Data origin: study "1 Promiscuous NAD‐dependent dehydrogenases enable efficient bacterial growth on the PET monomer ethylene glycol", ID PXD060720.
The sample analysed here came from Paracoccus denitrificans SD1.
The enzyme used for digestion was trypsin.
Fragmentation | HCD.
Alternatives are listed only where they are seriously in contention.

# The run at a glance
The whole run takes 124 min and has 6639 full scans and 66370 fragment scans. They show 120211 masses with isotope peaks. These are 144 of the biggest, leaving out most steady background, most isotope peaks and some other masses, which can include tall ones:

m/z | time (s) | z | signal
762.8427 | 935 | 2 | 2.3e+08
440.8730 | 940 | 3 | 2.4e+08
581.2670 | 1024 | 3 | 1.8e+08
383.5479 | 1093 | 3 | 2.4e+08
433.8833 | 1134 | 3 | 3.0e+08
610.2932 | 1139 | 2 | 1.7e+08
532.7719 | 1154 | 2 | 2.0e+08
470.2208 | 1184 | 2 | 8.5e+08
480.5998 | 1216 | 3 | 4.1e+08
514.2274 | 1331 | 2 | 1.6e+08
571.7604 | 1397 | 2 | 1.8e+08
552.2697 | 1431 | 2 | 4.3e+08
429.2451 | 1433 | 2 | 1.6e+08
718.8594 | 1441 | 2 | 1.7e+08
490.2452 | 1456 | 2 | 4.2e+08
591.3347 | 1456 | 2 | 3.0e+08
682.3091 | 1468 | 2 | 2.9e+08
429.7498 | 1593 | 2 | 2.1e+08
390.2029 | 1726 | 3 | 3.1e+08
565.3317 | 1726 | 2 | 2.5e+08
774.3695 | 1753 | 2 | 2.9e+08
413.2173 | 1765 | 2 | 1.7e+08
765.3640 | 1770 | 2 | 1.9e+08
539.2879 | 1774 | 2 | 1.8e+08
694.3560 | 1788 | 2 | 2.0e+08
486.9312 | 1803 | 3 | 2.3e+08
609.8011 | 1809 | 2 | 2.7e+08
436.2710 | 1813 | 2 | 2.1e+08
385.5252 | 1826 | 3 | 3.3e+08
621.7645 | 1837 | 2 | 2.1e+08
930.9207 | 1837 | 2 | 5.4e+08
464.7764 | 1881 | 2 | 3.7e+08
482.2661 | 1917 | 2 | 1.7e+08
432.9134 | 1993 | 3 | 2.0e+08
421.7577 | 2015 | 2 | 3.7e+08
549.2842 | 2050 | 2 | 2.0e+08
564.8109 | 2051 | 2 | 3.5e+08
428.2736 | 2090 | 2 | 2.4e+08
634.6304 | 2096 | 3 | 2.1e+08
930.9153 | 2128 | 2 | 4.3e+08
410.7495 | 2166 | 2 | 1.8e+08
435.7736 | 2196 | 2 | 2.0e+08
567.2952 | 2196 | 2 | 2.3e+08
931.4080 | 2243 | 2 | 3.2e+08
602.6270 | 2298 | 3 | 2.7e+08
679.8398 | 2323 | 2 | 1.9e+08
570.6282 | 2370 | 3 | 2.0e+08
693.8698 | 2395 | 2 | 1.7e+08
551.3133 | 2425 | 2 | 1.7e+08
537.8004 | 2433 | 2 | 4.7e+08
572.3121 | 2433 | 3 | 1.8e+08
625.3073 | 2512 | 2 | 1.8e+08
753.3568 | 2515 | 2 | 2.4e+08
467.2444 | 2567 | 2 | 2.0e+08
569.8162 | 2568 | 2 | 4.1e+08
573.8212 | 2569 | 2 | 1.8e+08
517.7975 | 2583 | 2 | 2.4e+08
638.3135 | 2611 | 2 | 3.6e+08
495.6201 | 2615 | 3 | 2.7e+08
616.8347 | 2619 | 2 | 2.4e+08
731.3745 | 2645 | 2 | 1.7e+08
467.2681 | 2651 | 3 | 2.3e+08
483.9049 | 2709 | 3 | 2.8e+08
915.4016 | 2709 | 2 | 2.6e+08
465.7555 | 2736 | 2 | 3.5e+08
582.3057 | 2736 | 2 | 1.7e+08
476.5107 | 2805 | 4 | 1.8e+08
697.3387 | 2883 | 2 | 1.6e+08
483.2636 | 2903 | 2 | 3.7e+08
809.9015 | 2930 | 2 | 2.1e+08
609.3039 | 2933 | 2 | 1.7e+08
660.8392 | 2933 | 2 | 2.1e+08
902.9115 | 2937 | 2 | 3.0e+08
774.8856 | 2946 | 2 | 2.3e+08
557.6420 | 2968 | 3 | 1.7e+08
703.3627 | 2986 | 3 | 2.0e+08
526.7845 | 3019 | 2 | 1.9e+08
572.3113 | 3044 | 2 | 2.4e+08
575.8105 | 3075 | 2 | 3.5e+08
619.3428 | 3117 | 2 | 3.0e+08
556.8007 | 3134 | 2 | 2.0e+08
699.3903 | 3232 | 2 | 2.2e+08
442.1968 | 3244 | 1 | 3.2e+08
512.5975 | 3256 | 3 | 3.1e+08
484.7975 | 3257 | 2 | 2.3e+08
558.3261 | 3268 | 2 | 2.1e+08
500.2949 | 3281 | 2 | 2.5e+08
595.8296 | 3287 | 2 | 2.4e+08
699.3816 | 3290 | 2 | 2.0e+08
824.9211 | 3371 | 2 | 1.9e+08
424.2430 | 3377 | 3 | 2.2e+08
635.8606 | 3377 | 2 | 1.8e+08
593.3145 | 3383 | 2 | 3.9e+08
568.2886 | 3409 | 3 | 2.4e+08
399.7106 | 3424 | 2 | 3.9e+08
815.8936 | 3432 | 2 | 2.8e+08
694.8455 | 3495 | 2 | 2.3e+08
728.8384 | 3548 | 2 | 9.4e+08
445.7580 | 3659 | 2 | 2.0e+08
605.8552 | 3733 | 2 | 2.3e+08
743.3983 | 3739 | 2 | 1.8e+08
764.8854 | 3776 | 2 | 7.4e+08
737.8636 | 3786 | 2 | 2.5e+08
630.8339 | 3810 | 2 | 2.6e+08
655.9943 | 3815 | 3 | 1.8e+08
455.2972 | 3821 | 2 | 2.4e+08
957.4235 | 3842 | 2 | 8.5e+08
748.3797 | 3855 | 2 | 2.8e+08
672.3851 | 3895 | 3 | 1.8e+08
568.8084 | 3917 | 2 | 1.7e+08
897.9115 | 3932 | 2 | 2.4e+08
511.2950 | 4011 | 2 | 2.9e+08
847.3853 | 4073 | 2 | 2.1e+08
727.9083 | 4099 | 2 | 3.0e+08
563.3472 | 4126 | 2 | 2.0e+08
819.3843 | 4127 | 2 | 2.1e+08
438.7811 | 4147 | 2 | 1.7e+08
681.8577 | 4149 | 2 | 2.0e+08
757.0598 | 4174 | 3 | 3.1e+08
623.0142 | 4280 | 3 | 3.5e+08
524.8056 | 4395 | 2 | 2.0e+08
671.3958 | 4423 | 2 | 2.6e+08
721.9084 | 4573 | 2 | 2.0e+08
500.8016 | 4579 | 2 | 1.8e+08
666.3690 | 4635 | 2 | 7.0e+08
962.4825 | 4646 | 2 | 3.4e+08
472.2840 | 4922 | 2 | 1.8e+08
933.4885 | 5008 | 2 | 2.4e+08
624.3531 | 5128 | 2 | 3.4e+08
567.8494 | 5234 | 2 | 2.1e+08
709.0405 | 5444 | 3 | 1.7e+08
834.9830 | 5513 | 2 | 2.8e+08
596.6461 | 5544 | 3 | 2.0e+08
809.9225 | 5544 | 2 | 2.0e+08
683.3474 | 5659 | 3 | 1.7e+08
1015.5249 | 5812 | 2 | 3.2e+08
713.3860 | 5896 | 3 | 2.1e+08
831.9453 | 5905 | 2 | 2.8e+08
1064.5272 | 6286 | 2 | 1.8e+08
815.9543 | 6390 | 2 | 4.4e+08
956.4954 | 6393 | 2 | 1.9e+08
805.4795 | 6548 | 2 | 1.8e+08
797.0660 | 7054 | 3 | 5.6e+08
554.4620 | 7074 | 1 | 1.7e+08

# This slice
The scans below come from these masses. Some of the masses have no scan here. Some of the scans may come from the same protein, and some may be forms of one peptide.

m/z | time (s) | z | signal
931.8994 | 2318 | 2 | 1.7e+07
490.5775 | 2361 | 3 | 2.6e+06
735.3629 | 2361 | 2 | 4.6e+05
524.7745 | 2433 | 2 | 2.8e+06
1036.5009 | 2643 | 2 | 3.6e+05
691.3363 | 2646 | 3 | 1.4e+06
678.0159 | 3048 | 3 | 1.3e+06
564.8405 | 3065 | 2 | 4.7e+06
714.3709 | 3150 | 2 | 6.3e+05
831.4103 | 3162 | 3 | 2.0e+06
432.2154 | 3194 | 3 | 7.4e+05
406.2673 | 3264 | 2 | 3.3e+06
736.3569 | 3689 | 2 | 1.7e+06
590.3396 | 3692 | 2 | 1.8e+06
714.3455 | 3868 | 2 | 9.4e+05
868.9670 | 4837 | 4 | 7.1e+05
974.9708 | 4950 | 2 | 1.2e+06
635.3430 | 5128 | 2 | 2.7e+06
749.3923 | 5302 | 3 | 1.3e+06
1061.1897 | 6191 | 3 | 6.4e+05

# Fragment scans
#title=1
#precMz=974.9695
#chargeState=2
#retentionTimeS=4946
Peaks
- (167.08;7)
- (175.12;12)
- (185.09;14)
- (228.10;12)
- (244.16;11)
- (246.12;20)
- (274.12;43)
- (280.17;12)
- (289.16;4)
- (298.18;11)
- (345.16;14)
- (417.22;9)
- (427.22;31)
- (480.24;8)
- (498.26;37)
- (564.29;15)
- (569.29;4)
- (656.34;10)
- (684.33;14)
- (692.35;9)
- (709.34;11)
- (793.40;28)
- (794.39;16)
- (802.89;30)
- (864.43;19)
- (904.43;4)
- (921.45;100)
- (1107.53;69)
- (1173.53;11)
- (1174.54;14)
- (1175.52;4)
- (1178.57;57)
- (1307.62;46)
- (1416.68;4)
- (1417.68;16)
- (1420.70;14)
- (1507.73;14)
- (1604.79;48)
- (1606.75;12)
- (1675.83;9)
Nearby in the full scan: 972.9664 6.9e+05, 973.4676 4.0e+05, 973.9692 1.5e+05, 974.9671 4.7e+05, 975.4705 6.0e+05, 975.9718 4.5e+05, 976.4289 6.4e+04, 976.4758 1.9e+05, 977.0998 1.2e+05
Peak assignments: 175.12: y1, 289.16: y2, 417.22: y3, 564.29: y4, 692.35: y5, 793.40: y6, 864.43: y7, 921.45: y8, 1107.53: y9, 1178.57: y10, 1307.62: y11, 1420.70: y12, 1507.73: y13, 1604.79: y14, 802.89: y14(2+), 1675.83: y15, 274.12: b2, 345.16: b3, 904.43: y8-17, 794.39: y14-17(2+), 246.12: a2, 167.08: int(PS-18), 185.09: int(PS), 280.17: int(PSL-18), 298.18: int(PSL), 427.22: int(PSLE), 498.26: int(PSLEA), 684.33: int(PSLEAW)
Candidates:
  SWAPSLEAWGATQFQNR (confidence 99%)
From: Amino acid/amide ABC transporter substrate-binding protein, HAAT family (Pden_0026, A1AXZ9)

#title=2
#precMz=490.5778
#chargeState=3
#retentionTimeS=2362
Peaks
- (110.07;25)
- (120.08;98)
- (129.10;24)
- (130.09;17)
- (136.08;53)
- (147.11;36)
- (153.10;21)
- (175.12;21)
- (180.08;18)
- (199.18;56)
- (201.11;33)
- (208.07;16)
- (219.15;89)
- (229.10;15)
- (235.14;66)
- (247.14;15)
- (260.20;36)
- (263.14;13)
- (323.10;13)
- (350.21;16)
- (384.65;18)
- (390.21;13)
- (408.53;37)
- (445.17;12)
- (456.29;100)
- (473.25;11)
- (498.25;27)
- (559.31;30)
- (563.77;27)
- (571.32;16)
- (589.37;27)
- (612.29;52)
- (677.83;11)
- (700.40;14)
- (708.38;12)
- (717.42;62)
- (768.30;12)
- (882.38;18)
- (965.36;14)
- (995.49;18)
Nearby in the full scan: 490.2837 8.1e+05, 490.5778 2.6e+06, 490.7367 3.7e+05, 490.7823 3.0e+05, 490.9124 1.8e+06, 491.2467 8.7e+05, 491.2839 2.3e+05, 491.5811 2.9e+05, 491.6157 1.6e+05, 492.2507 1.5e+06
Peak assignments: 175.12: y1, 456.29: y4, 571.32: y5, 708.38: y6, 390.21: y7(2+), 995.49: y9, 498.25: y9(2+), 563.77: y10(2+), 612.29: y11(2+), 408.53: y11(3+), 247.14: b2, 219.15: a2, 201.11: int(PM-28), 229.10: int(PM), 445.17: int(PMTD), 110.07: imm(H), 120.08: imm(F)
Candidates:
  FVPMTDAHDPAIR (confidence 99%)
From: Purine nucleoside phosphorylase (Pden_0524, A1AZE2)

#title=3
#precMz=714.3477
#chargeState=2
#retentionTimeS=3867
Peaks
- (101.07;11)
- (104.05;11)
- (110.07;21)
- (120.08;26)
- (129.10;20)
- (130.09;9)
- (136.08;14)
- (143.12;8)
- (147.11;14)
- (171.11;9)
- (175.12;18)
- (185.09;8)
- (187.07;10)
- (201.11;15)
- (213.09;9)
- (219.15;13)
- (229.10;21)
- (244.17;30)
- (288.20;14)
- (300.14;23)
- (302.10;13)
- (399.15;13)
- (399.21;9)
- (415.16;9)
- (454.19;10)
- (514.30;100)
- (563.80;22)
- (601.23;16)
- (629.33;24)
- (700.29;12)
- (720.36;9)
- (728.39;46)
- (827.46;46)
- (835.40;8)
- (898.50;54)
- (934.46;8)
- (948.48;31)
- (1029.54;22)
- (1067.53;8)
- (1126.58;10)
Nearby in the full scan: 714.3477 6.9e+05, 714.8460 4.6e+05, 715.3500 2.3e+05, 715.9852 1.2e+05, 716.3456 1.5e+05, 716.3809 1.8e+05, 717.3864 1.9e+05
Peak assignments: 175.12: y1, 288.20: y2, 514.30: y4, 629.33: y5, 728.39: y6, 827.46: y7, 898.50: y8, 1029.54: y9, 563.80: y10(2+), 187.07: b2, 302.10: b3, 399.15: b4, 601.23: b6, 700.29: b7, 143.12: int(AV-28), 171.11: int(AV), 185.09: int(DP-28), 201.11: int(PM-28), 213.09: int(DP), 229.10: int(PM), 300.14: int(PMA), 399.21: int(PMAV), 415.16: int(DPMA), 104.05: imm(M)
Candidates:
  ADDPMAVVDPELR (confidence 99%)
From: Choline dehydrogenase (Pden_1896, A1B397)

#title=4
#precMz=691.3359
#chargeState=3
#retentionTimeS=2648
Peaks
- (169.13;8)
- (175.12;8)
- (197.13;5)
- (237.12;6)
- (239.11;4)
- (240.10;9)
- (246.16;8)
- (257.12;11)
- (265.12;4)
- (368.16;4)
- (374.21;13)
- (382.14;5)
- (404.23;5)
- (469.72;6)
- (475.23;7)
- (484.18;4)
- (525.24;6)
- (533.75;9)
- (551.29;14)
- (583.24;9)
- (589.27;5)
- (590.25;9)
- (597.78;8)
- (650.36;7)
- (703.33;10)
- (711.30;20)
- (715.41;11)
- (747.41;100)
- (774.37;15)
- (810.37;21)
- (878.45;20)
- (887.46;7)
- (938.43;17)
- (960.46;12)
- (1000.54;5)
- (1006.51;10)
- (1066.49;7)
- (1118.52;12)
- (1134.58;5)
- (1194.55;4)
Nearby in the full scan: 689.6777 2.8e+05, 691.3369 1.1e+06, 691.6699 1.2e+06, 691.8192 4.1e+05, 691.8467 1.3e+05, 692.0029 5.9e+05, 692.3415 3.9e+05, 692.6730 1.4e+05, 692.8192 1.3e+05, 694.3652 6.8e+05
Peak assignments: 175.12: y1, 404.23: y3, 551.29: y4, 650.36: y5, 747.41: y6, 374.21: y6(2+), 878.45: y7, 1006.51: y8, 1134.58: y9, 484.18: b5, 583.24: b6, 711.30: b7, 810.37: b8, 938.43: b9, 469.72: b9(2+), 1066.49: b10, 533.75: b10(2+), 1194.55: b11, 597.78: b11(2+), 525.24: b10-17(2+), 589.27: b11-17(2+), 169.13: int(PV-28), 197.13: int(PV), 257.12: int(QQ)
Candidates:
  SDSGHVQVQQQMPVFTQR (confidence 99%)
From: Amino acid/amide ABC transporter substrate-binding protein, HAAT family (Pden_0026, A1AXZ9)

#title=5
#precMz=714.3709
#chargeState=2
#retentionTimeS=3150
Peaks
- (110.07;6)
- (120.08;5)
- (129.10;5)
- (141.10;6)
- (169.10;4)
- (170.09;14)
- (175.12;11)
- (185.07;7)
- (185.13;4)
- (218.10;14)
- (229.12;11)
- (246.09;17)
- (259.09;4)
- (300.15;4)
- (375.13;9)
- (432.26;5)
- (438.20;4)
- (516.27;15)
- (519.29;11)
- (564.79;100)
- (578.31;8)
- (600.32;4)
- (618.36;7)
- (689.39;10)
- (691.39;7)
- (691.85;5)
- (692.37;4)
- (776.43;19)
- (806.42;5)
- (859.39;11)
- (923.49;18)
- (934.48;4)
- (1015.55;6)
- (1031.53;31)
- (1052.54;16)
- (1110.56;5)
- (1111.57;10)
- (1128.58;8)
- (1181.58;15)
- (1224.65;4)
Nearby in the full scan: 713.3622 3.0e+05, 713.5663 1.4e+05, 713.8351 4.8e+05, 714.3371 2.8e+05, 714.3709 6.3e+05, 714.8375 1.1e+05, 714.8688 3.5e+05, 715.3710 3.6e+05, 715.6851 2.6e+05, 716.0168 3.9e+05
Peak assignments: 175.12: y1, 578.31: y6, 691.39: y7, 806.42: y8, 934.48: y9, 1031.53: y10, 516.27: y10(2+), 1128.58: y11, 564.79: y11(2+), 600.32: y12(2+), 229.12: b2, 300.15: b3, 1110.56: y11-18, 1111.57: y11-17, 141.10: int(AP-28), 169.10: int(AP), 438.20: int(PPQD), 120.08: imm(F)
Candidates:
  LDAPPQDLGFAGAR (confidence 90%)
From: Amino acid/amide ABC transporter substrate-binding protein, HAAT family (Pden_0026, A1AXZ9)

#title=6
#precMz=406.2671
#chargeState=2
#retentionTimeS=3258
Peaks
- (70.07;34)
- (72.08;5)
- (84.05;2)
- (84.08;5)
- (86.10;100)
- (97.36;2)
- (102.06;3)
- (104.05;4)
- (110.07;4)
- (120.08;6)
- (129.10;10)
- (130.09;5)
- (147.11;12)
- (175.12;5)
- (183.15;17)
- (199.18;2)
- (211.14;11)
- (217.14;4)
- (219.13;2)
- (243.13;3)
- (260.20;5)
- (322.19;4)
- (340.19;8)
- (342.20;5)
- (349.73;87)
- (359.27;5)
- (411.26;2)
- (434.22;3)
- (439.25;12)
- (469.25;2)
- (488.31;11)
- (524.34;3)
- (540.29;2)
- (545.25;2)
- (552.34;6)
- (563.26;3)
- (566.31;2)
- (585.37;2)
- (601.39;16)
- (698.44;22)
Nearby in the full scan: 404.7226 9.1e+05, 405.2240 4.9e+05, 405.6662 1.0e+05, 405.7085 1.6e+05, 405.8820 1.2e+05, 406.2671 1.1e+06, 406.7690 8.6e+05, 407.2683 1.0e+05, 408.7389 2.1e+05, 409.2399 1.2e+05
Peak assignments: 147.11: y1, 260.20: y2, 359.27: y3, 488.31: y4, 601.39: y5, 698.44: y6, 349.73: y6(2+), 211.14: b2, 552.34: b5, 129.10: y1-18, 130.09: y1-17, 183.15: a2, 524.34: a5, 243.13: int(LE), 340.19: int(PLE), 342.20: int(LEV), 439.25: int(PLEV), 70.07: imm(P), 72.08: imm(V), 84.05: imm(E-18), 84.08: imm(K-17), 86.10: imm(L/I), 102.06: imm(E)
Candidates:
  LPLEVLK (confidence 99%)
From: Purine nucleoside phosphorylase (Pden_0524, A1AZE2)

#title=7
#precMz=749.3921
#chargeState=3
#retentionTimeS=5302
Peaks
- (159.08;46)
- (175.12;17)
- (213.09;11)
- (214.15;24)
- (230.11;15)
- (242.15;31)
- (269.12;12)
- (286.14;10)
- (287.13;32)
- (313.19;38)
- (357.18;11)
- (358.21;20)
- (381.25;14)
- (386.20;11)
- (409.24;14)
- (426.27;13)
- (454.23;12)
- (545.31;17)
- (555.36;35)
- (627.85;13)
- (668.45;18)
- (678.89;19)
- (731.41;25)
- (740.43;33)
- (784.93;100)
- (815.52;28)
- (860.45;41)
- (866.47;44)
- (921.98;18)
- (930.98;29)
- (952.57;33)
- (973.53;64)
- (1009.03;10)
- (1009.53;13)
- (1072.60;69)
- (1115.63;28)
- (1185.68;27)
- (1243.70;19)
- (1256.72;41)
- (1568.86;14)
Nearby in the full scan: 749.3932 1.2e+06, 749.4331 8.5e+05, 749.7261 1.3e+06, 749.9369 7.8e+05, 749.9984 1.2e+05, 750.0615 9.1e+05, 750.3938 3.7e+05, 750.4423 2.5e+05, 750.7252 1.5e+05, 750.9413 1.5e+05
Peak assignments: 175.12: y1, 555.36: y5, 668.45: y6, 815.52: y7, 952.57: y8, 1115.63: y9, 1243.70: y10, 678.89: y11(2+), 1568.86: y13, 784.93: y13(2+), 866.47: y14(2+), 930.98: y15(2+), 1009.03: y17(2+), 159.08: b2, 230.11: b3, 287.13: b4, 386.20: b5, 921.98: y15-18(2+), 269.12: b4-18, 358.21: a5, 213.09: int(PD), 286.14: int(GVE), 357.18: int(DIQ), 381.25: int(PLAV), 454.23: int(PDIQ), 1009.53: y17(2+) iso1
Candidates:
  SAAGVEYPDIQYHFLPLAVR (confidence 99%)
From: Choline dehydrogenase (Pden_1896, A1B397)
Probably mixed in: QLAIVLESVGLAER (2+, m/z 749.43): 242.15: b2, 313.19: b3, 426.27: b4, 545.31: y5, 731.41: y7, 860.45: y8, 973.53: y9, 1072.60: y10, 1185.68: y11, 1256.72: y12

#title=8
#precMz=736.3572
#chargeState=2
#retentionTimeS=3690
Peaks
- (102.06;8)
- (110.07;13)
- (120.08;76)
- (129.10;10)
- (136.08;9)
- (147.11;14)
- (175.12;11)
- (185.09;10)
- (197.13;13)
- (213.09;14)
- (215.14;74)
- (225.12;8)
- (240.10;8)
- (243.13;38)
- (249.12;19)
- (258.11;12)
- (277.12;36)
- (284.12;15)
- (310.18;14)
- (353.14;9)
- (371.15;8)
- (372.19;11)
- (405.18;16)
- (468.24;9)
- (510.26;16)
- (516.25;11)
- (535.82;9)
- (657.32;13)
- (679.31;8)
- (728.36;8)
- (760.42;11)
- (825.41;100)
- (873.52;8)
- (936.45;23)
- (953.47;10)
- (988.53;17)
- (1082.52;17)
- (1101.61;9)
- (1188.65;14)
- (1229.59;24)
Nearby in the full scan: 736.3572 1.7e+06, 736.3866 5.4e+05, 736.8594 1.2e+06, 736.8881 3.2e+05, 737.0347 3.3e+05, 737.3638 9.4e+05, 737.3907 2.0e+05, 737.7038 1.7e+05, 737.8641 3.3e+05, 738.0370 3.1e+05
Peak assignments: 147.11: y1, 310.18: y2, 510.26: y4, 657.32: y5, 728.36: y6, 825.41: y7, 953.47: y8, 1082.52: y9, 1229.59: y10, 243.13: b2, 129.10: y1-18, 936.45: y8-17, 468.24: y8-18(2+), 225.12: b2-18, 372.19: b3-18, 102.06: a1, 215.14: a2, 240.10: int(EQ-18), 249.12: int(FE-28), 258.11: int(EQ), 277.12: int(FE), 405.18: int(FEQ), 516.25: int(PAFAE), 679.31: int(PAFAEY), 120.08: imm(F), 136.08: imm(Y)
Candidates:
  EIFEQPAFAEYK (confidence 99%)
From: Choline dehydrogenase (Pden_1896, A1B397)

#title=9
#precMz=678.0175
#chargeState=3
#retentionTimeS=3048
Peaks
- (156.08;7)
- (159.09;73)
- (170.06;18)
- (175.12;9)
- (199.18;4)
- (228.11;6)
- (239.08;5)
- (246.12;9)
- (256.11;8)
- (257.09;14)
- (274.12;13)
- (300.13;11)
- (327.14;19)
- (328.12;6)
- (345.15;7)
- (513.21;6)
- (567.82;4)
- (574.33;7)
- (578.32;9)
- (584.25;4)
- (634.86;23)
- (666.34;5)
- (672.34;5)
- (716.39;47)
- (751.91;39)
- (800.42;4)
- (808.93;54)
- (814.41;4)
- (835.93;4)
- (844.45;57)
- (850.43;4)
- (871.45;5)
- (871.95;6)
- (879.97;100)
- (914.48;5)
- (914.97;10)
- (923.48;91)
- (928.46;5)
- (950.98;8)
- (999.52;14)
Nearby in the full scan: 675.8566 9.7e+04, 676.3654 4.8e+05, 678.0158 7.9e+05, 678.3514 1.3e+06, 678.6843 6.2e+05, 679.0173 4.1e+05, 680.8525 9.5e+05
Peak assignments: 175.12: y1, 574.33: y5, 999.52: y9, 578.32: y10(2+), 634.86: y11(2+), 716.39: y12(2+), 751.91: y13(2+), 808.93: y14(2+), 844.45: y15(2+), 879.97: y16(2+), 923.48: y17(2+), 274.12: b2, 345.15: b3, 814.41: y7-17, 800.42: y14-17(2+), 835.93: y15-17(2+), 871.45: y16-17(2+), 914.48: y17-18(2+), 914.97: y17-17(2+), 256.11: b2-18, 327.14: b3-18, 513.21: b5-17, 584.25: b6-17, 246.12: a2, 672.34: p-17(3+), 159.09: imm(W), 871.95: y16-17(2+) iso1
Candidates:
  WSAANAYLRPAQETGQLR (confidence 99%)
From: Choline dehydrogenase (Pden_1896, A1B397)

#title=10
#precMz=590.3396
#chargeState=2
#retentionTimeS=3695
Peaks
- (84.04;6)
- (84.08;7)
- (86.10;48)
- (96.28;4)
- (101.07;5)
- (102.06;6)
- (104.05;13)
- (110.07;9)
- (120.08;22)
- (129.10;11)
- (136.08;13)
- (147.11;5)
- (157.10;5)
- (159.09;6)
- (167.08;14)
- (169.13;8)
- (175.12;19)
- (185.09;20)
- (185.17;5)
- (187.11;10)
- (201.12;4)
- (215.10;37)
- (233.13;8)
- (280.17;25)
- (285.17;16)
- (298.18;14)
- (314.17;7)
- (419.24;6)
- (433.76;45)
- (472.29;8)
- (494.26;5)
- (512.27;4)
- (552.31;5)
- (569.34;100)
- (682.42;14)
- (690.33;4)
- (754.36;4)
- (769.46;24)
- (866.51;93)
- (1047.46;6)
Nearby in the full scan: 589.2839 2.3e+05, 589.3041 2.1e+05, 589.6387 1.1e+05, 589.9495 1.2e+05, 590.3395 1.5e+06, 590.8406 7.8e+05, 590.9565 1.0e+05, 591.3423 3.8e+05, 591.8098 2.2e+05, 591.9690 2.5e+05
Peak assignments: 175.12: y1, 472.29: y4, 569.34: y5, 285.17: y5(2+), 682.42: y6, 769.46: y7, 866.51: y8, 433.76: y8(2+), 215.10: b2, 314.17: b3, 552.31: y5-17, 187.11: a2, 157.10: int(PS-28), 167.08: int(PS-18), 185.09: int(PS), 201.12: int(SL), 280.17: int(PSL-18), 298.18: int(PSL), 86.10: imm(L/I)
Candidates:
  VDVPSLPPISR (confidence 99%)
From: Amino acid/amide ABC transporter substrate-binding protein, HAAT family (Pden_0026, A1AXZ9)

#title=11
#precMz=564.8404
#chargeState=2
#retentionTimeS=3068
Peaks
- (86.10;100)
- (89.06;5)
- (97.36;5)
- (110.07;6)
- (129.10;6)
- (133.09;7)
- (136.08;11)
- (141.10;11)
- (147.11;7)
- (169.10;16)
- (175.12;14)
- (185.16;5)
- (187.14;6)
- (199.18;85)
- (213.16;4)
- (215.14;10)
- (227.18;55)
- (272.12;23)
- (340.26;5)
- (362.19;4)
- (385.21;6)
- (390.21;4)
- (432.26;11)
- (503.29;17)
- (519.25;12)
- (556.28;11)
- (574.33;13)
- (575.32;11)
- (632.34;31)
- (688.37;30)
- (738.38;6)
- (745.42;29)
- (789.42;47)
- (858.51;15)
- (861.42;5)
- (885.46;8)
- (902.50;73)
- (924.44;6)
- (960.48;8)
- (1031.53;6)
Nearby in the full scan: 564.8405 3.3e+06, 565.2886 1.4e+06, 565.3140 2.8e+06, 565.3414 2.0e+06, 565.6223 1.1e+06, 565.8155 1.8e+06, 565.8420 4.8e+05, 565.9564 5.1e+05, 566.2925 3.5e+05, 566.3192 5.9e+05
Peak assignments: 175.12: y1, 432.26: y4, 503.29: y5, 574.33: y6, 688.37: y7, 789.42: y8, 902.50: y9, 227.18: b2, 340.26: b3, 199.18: a2, 187.14: int(LT-28), 215.14: int(LT), 86.10: imm(L/I)
Candidates:
  LILTNAAGSLR (confidence 99%)
From: Purine nucleoside phosphorylase (Pden_0524, A1AZE2)
Probably mixed in: GDVLLLENTR (2+, m/z 565.31): 272.12: b3, 385.21: b4, 390.21: y3, 519.25: y4, 632.34: y5, 745.42: y6, 858.51: y7

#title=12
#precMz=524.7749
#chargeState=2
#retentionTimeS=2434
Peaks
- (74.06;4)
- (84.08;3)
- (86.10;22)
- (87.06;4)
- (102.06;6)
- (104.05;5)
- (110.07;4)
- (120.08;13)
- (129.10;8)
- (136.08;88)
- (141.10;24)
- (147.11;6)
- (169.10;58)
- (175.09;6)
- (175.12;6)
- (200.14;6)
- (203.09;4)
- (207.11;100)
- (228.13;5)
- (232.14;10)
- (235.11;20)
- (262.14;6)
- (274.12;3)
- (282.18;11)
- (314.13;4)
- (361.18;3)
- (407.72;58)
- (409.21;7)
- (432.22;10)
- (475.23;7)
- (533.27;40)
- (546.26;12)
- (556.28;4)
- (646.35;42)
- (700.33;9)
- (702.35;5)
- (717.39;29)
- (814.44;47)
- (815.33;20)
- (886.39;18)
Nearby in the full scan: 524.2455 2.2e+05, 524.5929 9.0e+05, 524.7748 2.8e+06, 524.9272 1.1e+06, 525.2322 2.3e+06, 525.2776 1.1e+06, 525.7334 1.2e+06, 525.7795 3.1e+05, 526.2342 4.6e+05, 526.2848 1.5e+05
Peak assignments: 175.12: y1, 533.27: y5, 646.35: y6, 717.39: y7, 86.10: imm(L/I), 102.06: imm(E), 104.05: imm(M)
Candidates:
  MLSALEAASR (confidence 90%)
From: Heat shock protein Hsp20 (Pden_3145, A1B6T2)
Probably mixed in: YADGSFFDK (2+, m/z 525.23): 147.11: y1, 235.11: b2, 262.14: y2, 409.21: y3, 556.28: y4, 700.33: y6, 886.39: y8

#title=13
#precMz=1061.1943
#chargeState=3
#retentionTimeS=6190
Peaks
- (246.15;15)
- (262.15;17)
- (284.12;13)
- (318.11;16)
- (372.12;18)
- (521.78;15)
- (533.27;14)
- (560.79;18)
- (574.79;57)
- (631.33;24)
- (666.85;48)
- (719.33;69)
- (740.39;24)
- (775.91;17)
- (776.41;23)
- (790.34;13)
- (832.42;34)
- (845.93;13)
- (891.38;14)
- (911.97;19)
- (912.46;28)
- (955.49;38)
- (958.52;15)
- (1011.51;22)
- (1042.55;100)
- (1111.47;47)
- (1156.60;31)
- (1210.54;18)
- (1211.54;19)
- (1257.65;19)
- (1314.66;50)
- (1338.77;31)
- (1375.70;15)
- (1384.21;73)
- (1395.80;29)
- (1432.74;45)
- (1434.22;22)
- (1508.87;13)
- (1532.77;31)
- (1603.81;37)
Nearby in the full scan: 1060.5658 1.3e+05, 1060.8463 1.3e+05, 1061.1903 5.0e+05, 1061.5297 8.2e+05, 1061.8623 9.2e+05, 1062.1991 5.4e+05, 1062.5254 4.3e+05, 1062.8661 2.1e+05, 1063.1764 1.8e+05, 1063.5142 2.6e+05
Peak assignments: 246.15: y2, 533.27: y5, 719.33: y7, 832.42: y8, 1042.55: y10, 521.78: y10(2+), 1156.60: y11, 1257.65: y12, 1314.66: y13, 1532.77: y15, 1603.81: y16, 1384.21: y27(2+), 1432.74: y28(2+), 955.49: y28(3+), 318.11: b3, 1375.70: y27-17(2+)
Candidates:
  ADMPPGSLMLLSDHIAFAGTNPLIGEASEAR (confidence 90%)
From: Purine nucleoside phosphorylase (Pden_0524, A1AZE2)

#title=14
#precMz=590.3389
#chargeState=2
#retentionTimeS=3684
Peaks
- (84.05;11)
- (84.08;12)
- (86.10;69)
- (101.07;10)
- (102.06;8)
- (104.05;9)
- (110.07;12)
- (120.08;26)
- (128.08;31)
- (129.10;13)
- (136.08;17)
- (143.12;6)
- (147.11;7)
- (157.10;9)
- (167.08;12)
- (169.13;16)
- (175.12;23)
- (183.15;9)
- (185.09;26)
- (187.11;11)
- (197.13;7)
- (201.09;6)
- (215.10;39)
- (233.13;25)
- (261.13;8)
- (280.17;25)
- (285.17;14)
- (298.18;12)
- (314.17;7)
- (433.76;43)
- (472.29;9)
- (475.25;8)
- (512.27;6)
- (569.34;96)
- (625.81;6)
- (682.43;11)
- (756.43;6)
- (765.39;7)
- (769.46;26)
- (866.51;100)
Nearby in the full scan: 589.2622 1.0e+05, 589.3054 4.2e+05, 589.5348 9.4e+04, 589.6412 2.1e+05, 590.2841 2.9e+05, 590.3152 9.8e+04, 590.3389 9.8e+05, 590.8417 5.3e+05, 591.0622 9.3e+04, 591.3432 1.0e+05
Same precursor as scan 10 and at about the same time. The peaks in common include that scan's y1, y4, y5, y5(2+), y6, y7, y8 and y8(2+).
Peak assignments: 175.12: y1, 472.29: y4, 569.34: y5, 285.17: y5(2+), 682.43: y6, 769.46: y7, 866.51: y8, 433.76: y8(2+), 215.10: b2, 314.17: b3, 187.11: a2, 157.10: int(PS-28), 167.08: int(PS-18), 169.13: int(VP-28), 185.09: int(PS), 197.13: int(VP), 280.17: int(PSL-18), 298.18: int(PSL), 86.10: imm(L/I)
Candidates:
  VDVPSLPPISR (confidence 99%)
From: Amino acid/amide ABC transporter substrate-binding protein, HAAT family (Pden_0026, A1AXZ9)

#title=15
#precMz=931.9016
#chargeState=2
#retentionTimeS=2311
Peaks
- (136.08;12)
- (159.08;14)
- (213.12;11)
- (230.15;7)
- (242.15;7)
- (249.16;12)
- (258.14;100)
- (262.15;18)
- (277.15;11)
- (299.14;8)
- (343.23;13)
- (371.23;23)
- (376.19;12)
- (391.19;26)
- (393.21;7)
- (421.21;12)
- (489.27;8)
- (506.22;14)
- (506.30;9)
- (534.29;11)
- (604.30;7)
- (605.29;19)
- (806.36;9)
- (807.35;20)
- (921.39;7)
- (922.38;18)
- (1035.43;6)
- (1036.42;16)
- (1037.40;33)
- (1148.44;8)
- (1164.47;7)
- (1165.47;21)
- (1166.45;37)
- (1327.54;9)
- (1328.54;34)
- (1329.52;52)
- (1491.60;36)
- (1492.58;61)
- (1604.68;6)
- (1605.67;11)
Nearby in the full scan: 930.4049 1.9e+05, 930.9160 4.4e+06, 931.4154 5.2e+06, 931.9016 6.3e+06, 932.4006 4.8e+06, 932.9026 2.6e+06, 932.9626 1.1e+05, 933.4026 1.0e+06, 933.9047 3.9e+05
Peak assignments: 262.15: y2, 242.15: b3, 604.30: b7, 506.22: y8-18(2+), 136.08: imm(Y)
Candidates:
  AGIAYGADDTWSDMFSR (confidence 25%)
From: EF-P lysine aminoacylase GenX (genX, A0A533I846), if the peptide is right

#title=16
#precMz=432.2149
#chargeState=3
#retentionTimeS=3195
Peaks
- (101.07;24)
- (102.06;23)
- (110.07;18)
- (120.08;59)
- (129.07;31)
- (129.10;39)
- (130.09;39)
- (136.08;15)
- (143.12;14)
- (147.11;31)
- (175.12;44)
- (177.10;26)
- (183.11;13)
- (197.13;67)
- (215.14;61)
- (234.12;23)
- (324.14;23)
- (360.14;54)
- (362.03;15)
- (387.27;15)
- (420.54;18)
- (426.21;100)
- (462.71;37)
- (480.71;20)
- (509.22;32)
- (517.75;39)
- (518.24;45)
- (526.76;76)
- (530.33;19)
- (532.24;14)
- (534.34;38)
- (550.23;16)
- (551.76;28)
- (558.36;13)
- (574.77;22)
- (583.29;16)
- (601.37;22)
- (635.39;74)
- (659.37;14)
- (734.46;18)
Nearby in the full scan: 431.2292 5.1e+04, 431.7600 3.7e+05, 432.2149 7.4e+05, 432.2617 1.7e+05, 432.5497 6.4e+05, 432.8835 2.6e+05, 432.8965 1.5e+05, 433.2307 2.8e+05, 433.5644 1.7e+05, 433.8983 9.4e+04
Peak assignments: no ion series assigned
Candidates: no reliable match

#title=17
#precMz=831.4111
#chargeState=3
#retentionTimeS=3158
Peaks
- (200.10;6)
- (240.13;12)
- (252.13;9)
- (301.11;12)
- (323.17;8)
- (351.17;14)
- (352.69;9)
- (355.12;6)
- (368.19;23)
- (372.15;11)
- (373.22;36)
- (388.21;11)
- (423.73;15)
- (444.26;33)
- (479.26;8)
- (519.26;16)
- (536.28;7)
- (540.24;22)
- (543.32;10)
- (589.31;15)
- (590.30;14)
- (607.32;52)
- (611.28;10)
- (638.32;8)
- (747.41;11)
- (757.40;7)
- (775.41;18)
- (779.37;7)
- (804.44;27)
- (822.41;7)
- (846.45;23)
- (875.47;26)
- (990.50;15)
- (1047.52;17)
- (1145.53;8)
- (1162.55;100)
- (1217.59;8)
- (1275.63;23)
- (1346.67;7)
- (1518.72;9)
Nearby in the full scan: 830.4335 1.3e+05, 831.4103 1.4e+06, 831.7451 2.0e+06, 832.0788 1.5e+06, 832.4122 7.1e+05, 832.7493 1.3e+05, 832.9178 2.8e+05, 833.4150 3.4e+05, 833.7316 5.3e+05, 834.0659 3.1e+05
Peak assignments: no ion series assigned
Candidates: unassigned

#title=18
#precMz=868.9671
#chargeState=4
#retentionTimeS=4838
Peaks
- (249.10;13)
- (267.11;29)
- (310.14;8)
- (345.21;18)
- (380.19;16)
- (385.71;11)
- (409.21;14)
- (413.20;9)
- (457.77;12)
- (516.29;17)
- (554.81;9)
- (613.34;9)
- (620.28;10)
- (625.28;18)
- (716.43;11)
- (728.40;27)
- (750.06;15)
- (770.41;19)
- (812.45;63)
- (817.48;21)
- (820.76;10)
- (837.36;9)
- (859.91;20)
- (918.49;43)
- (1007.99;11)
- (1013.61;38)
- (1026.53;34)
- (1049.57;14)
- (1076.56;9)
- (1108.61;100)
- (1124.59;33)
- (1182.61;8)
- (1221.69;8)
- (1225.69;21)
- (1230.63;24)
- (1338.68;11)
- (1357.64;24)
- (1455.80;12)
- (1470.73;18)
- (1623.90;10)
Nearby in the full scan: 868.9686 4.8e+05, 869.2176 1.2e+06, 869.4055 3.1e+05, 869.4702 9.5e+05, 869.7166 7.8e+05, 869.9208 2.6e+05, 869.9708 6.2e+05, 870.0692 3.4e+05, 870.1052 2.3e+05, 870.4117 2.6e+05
Peak assignments: no ion series assigned
Candidates: no confident match

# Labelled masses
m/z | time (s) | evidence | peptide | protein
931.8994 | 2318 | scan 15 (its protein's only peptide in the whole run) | AGIAYGADDTWSDMFSR (only a guess) | genX, if the peptide is right (rests on one peptide)
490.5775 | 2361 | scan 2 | FVPMTDAHDPAIR | Purine nucleoside phosphorylase (A1AZE2)
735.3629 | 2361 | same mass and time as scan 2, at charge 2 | FVPMTDAHDPAIR | Purine nucleoside phosphorylase (A1AZE2)
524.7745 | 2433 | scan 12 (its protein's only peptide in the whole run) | MLSALEAASR | Heat shock protein Hsp20 (A1B6T2) (rests on one peptide)
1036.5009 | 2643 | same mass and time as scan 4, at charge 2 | SDSGHVQVQQQMPVFTQR | Amino acid/amide ABC transporter substrate-binding protein, HAAT family (A1AXZ9)
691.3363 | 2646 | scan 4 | SDSGHVQVQQQMPVFTQR | Amino acid/amide ABC transporter substrate-binding protein, HAAT family (A1AXZ9)
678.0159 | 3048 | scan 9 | WSAANAYLRPAQETGQLR | Choline dehydrogenase (A1B397)
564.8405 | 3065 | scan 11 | LILTNAAGSLR | Purine nucleoside phosphorylase (A1AZE2)
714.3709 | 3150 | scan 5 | LDAPPQDLGFAGAR | Amino acid/amide ABC transporter substrate-binding protein, HAAT family (A1AXZ9)
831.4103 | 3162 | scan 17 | unknown | -
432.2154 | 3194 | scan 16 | unknown | -
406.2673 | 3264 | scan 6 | LPLEVLK | Purine nucleoside phosphorylase (A1AZE2)
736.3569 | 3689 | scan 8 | EIFEQPAFAEYK | Choline dehydrogenase (A1B397)
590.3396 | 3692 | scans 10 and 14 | VDVPSLPPISR | Amino acid/amide ABC transporter substrate-binding protein, HAAT family (A1AXZ9)
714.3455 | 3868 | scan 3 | ADDPMAVVDPELR | Choline dehydrogenase (A1B397)
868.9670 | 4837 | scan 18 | unknown | -
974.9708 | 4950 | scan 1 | SWAPSLEAWGATQFQNR | Amino acid/amide ABC transporter substrate-binding protein, HAAT family (A1AXZ9)
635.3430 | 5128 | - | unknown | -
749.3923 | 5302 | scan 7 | SAAGVEYPDIQYHFLPLAVR | Choline dehydrogenase (A1B397)
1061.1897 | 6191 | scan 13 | ADMPPGSLMLLSDHIAFAGTNPLIGEASEAR | Purine nucleoside phosphorylase (A1AZE2)

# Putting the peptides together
- Scans 1, 4, 5, 10 and 14: 4 peptides of Amino acid/amide ABC transporter substrate-binding protein, HAAT family (Pden_0026, A1AXZ9). These scans cover residues 36-60, 214-231 and 271-287 of its 395 residues.
- Scans 2, 6, 11 and 13: 4 peptides of Purine nucleoside phosphorylase (Pden_0524, A1AZE2). These scans cover residues 92-98 and 105-159 of its 267 residues.
- Scans 3, 7, 8 and 9: 4 peptides of Choline dehydrogenase (Pden_1896, A1B397). These scans cover residues 192-209, 342-361, 424-435 and 474-486 of its 550 residues.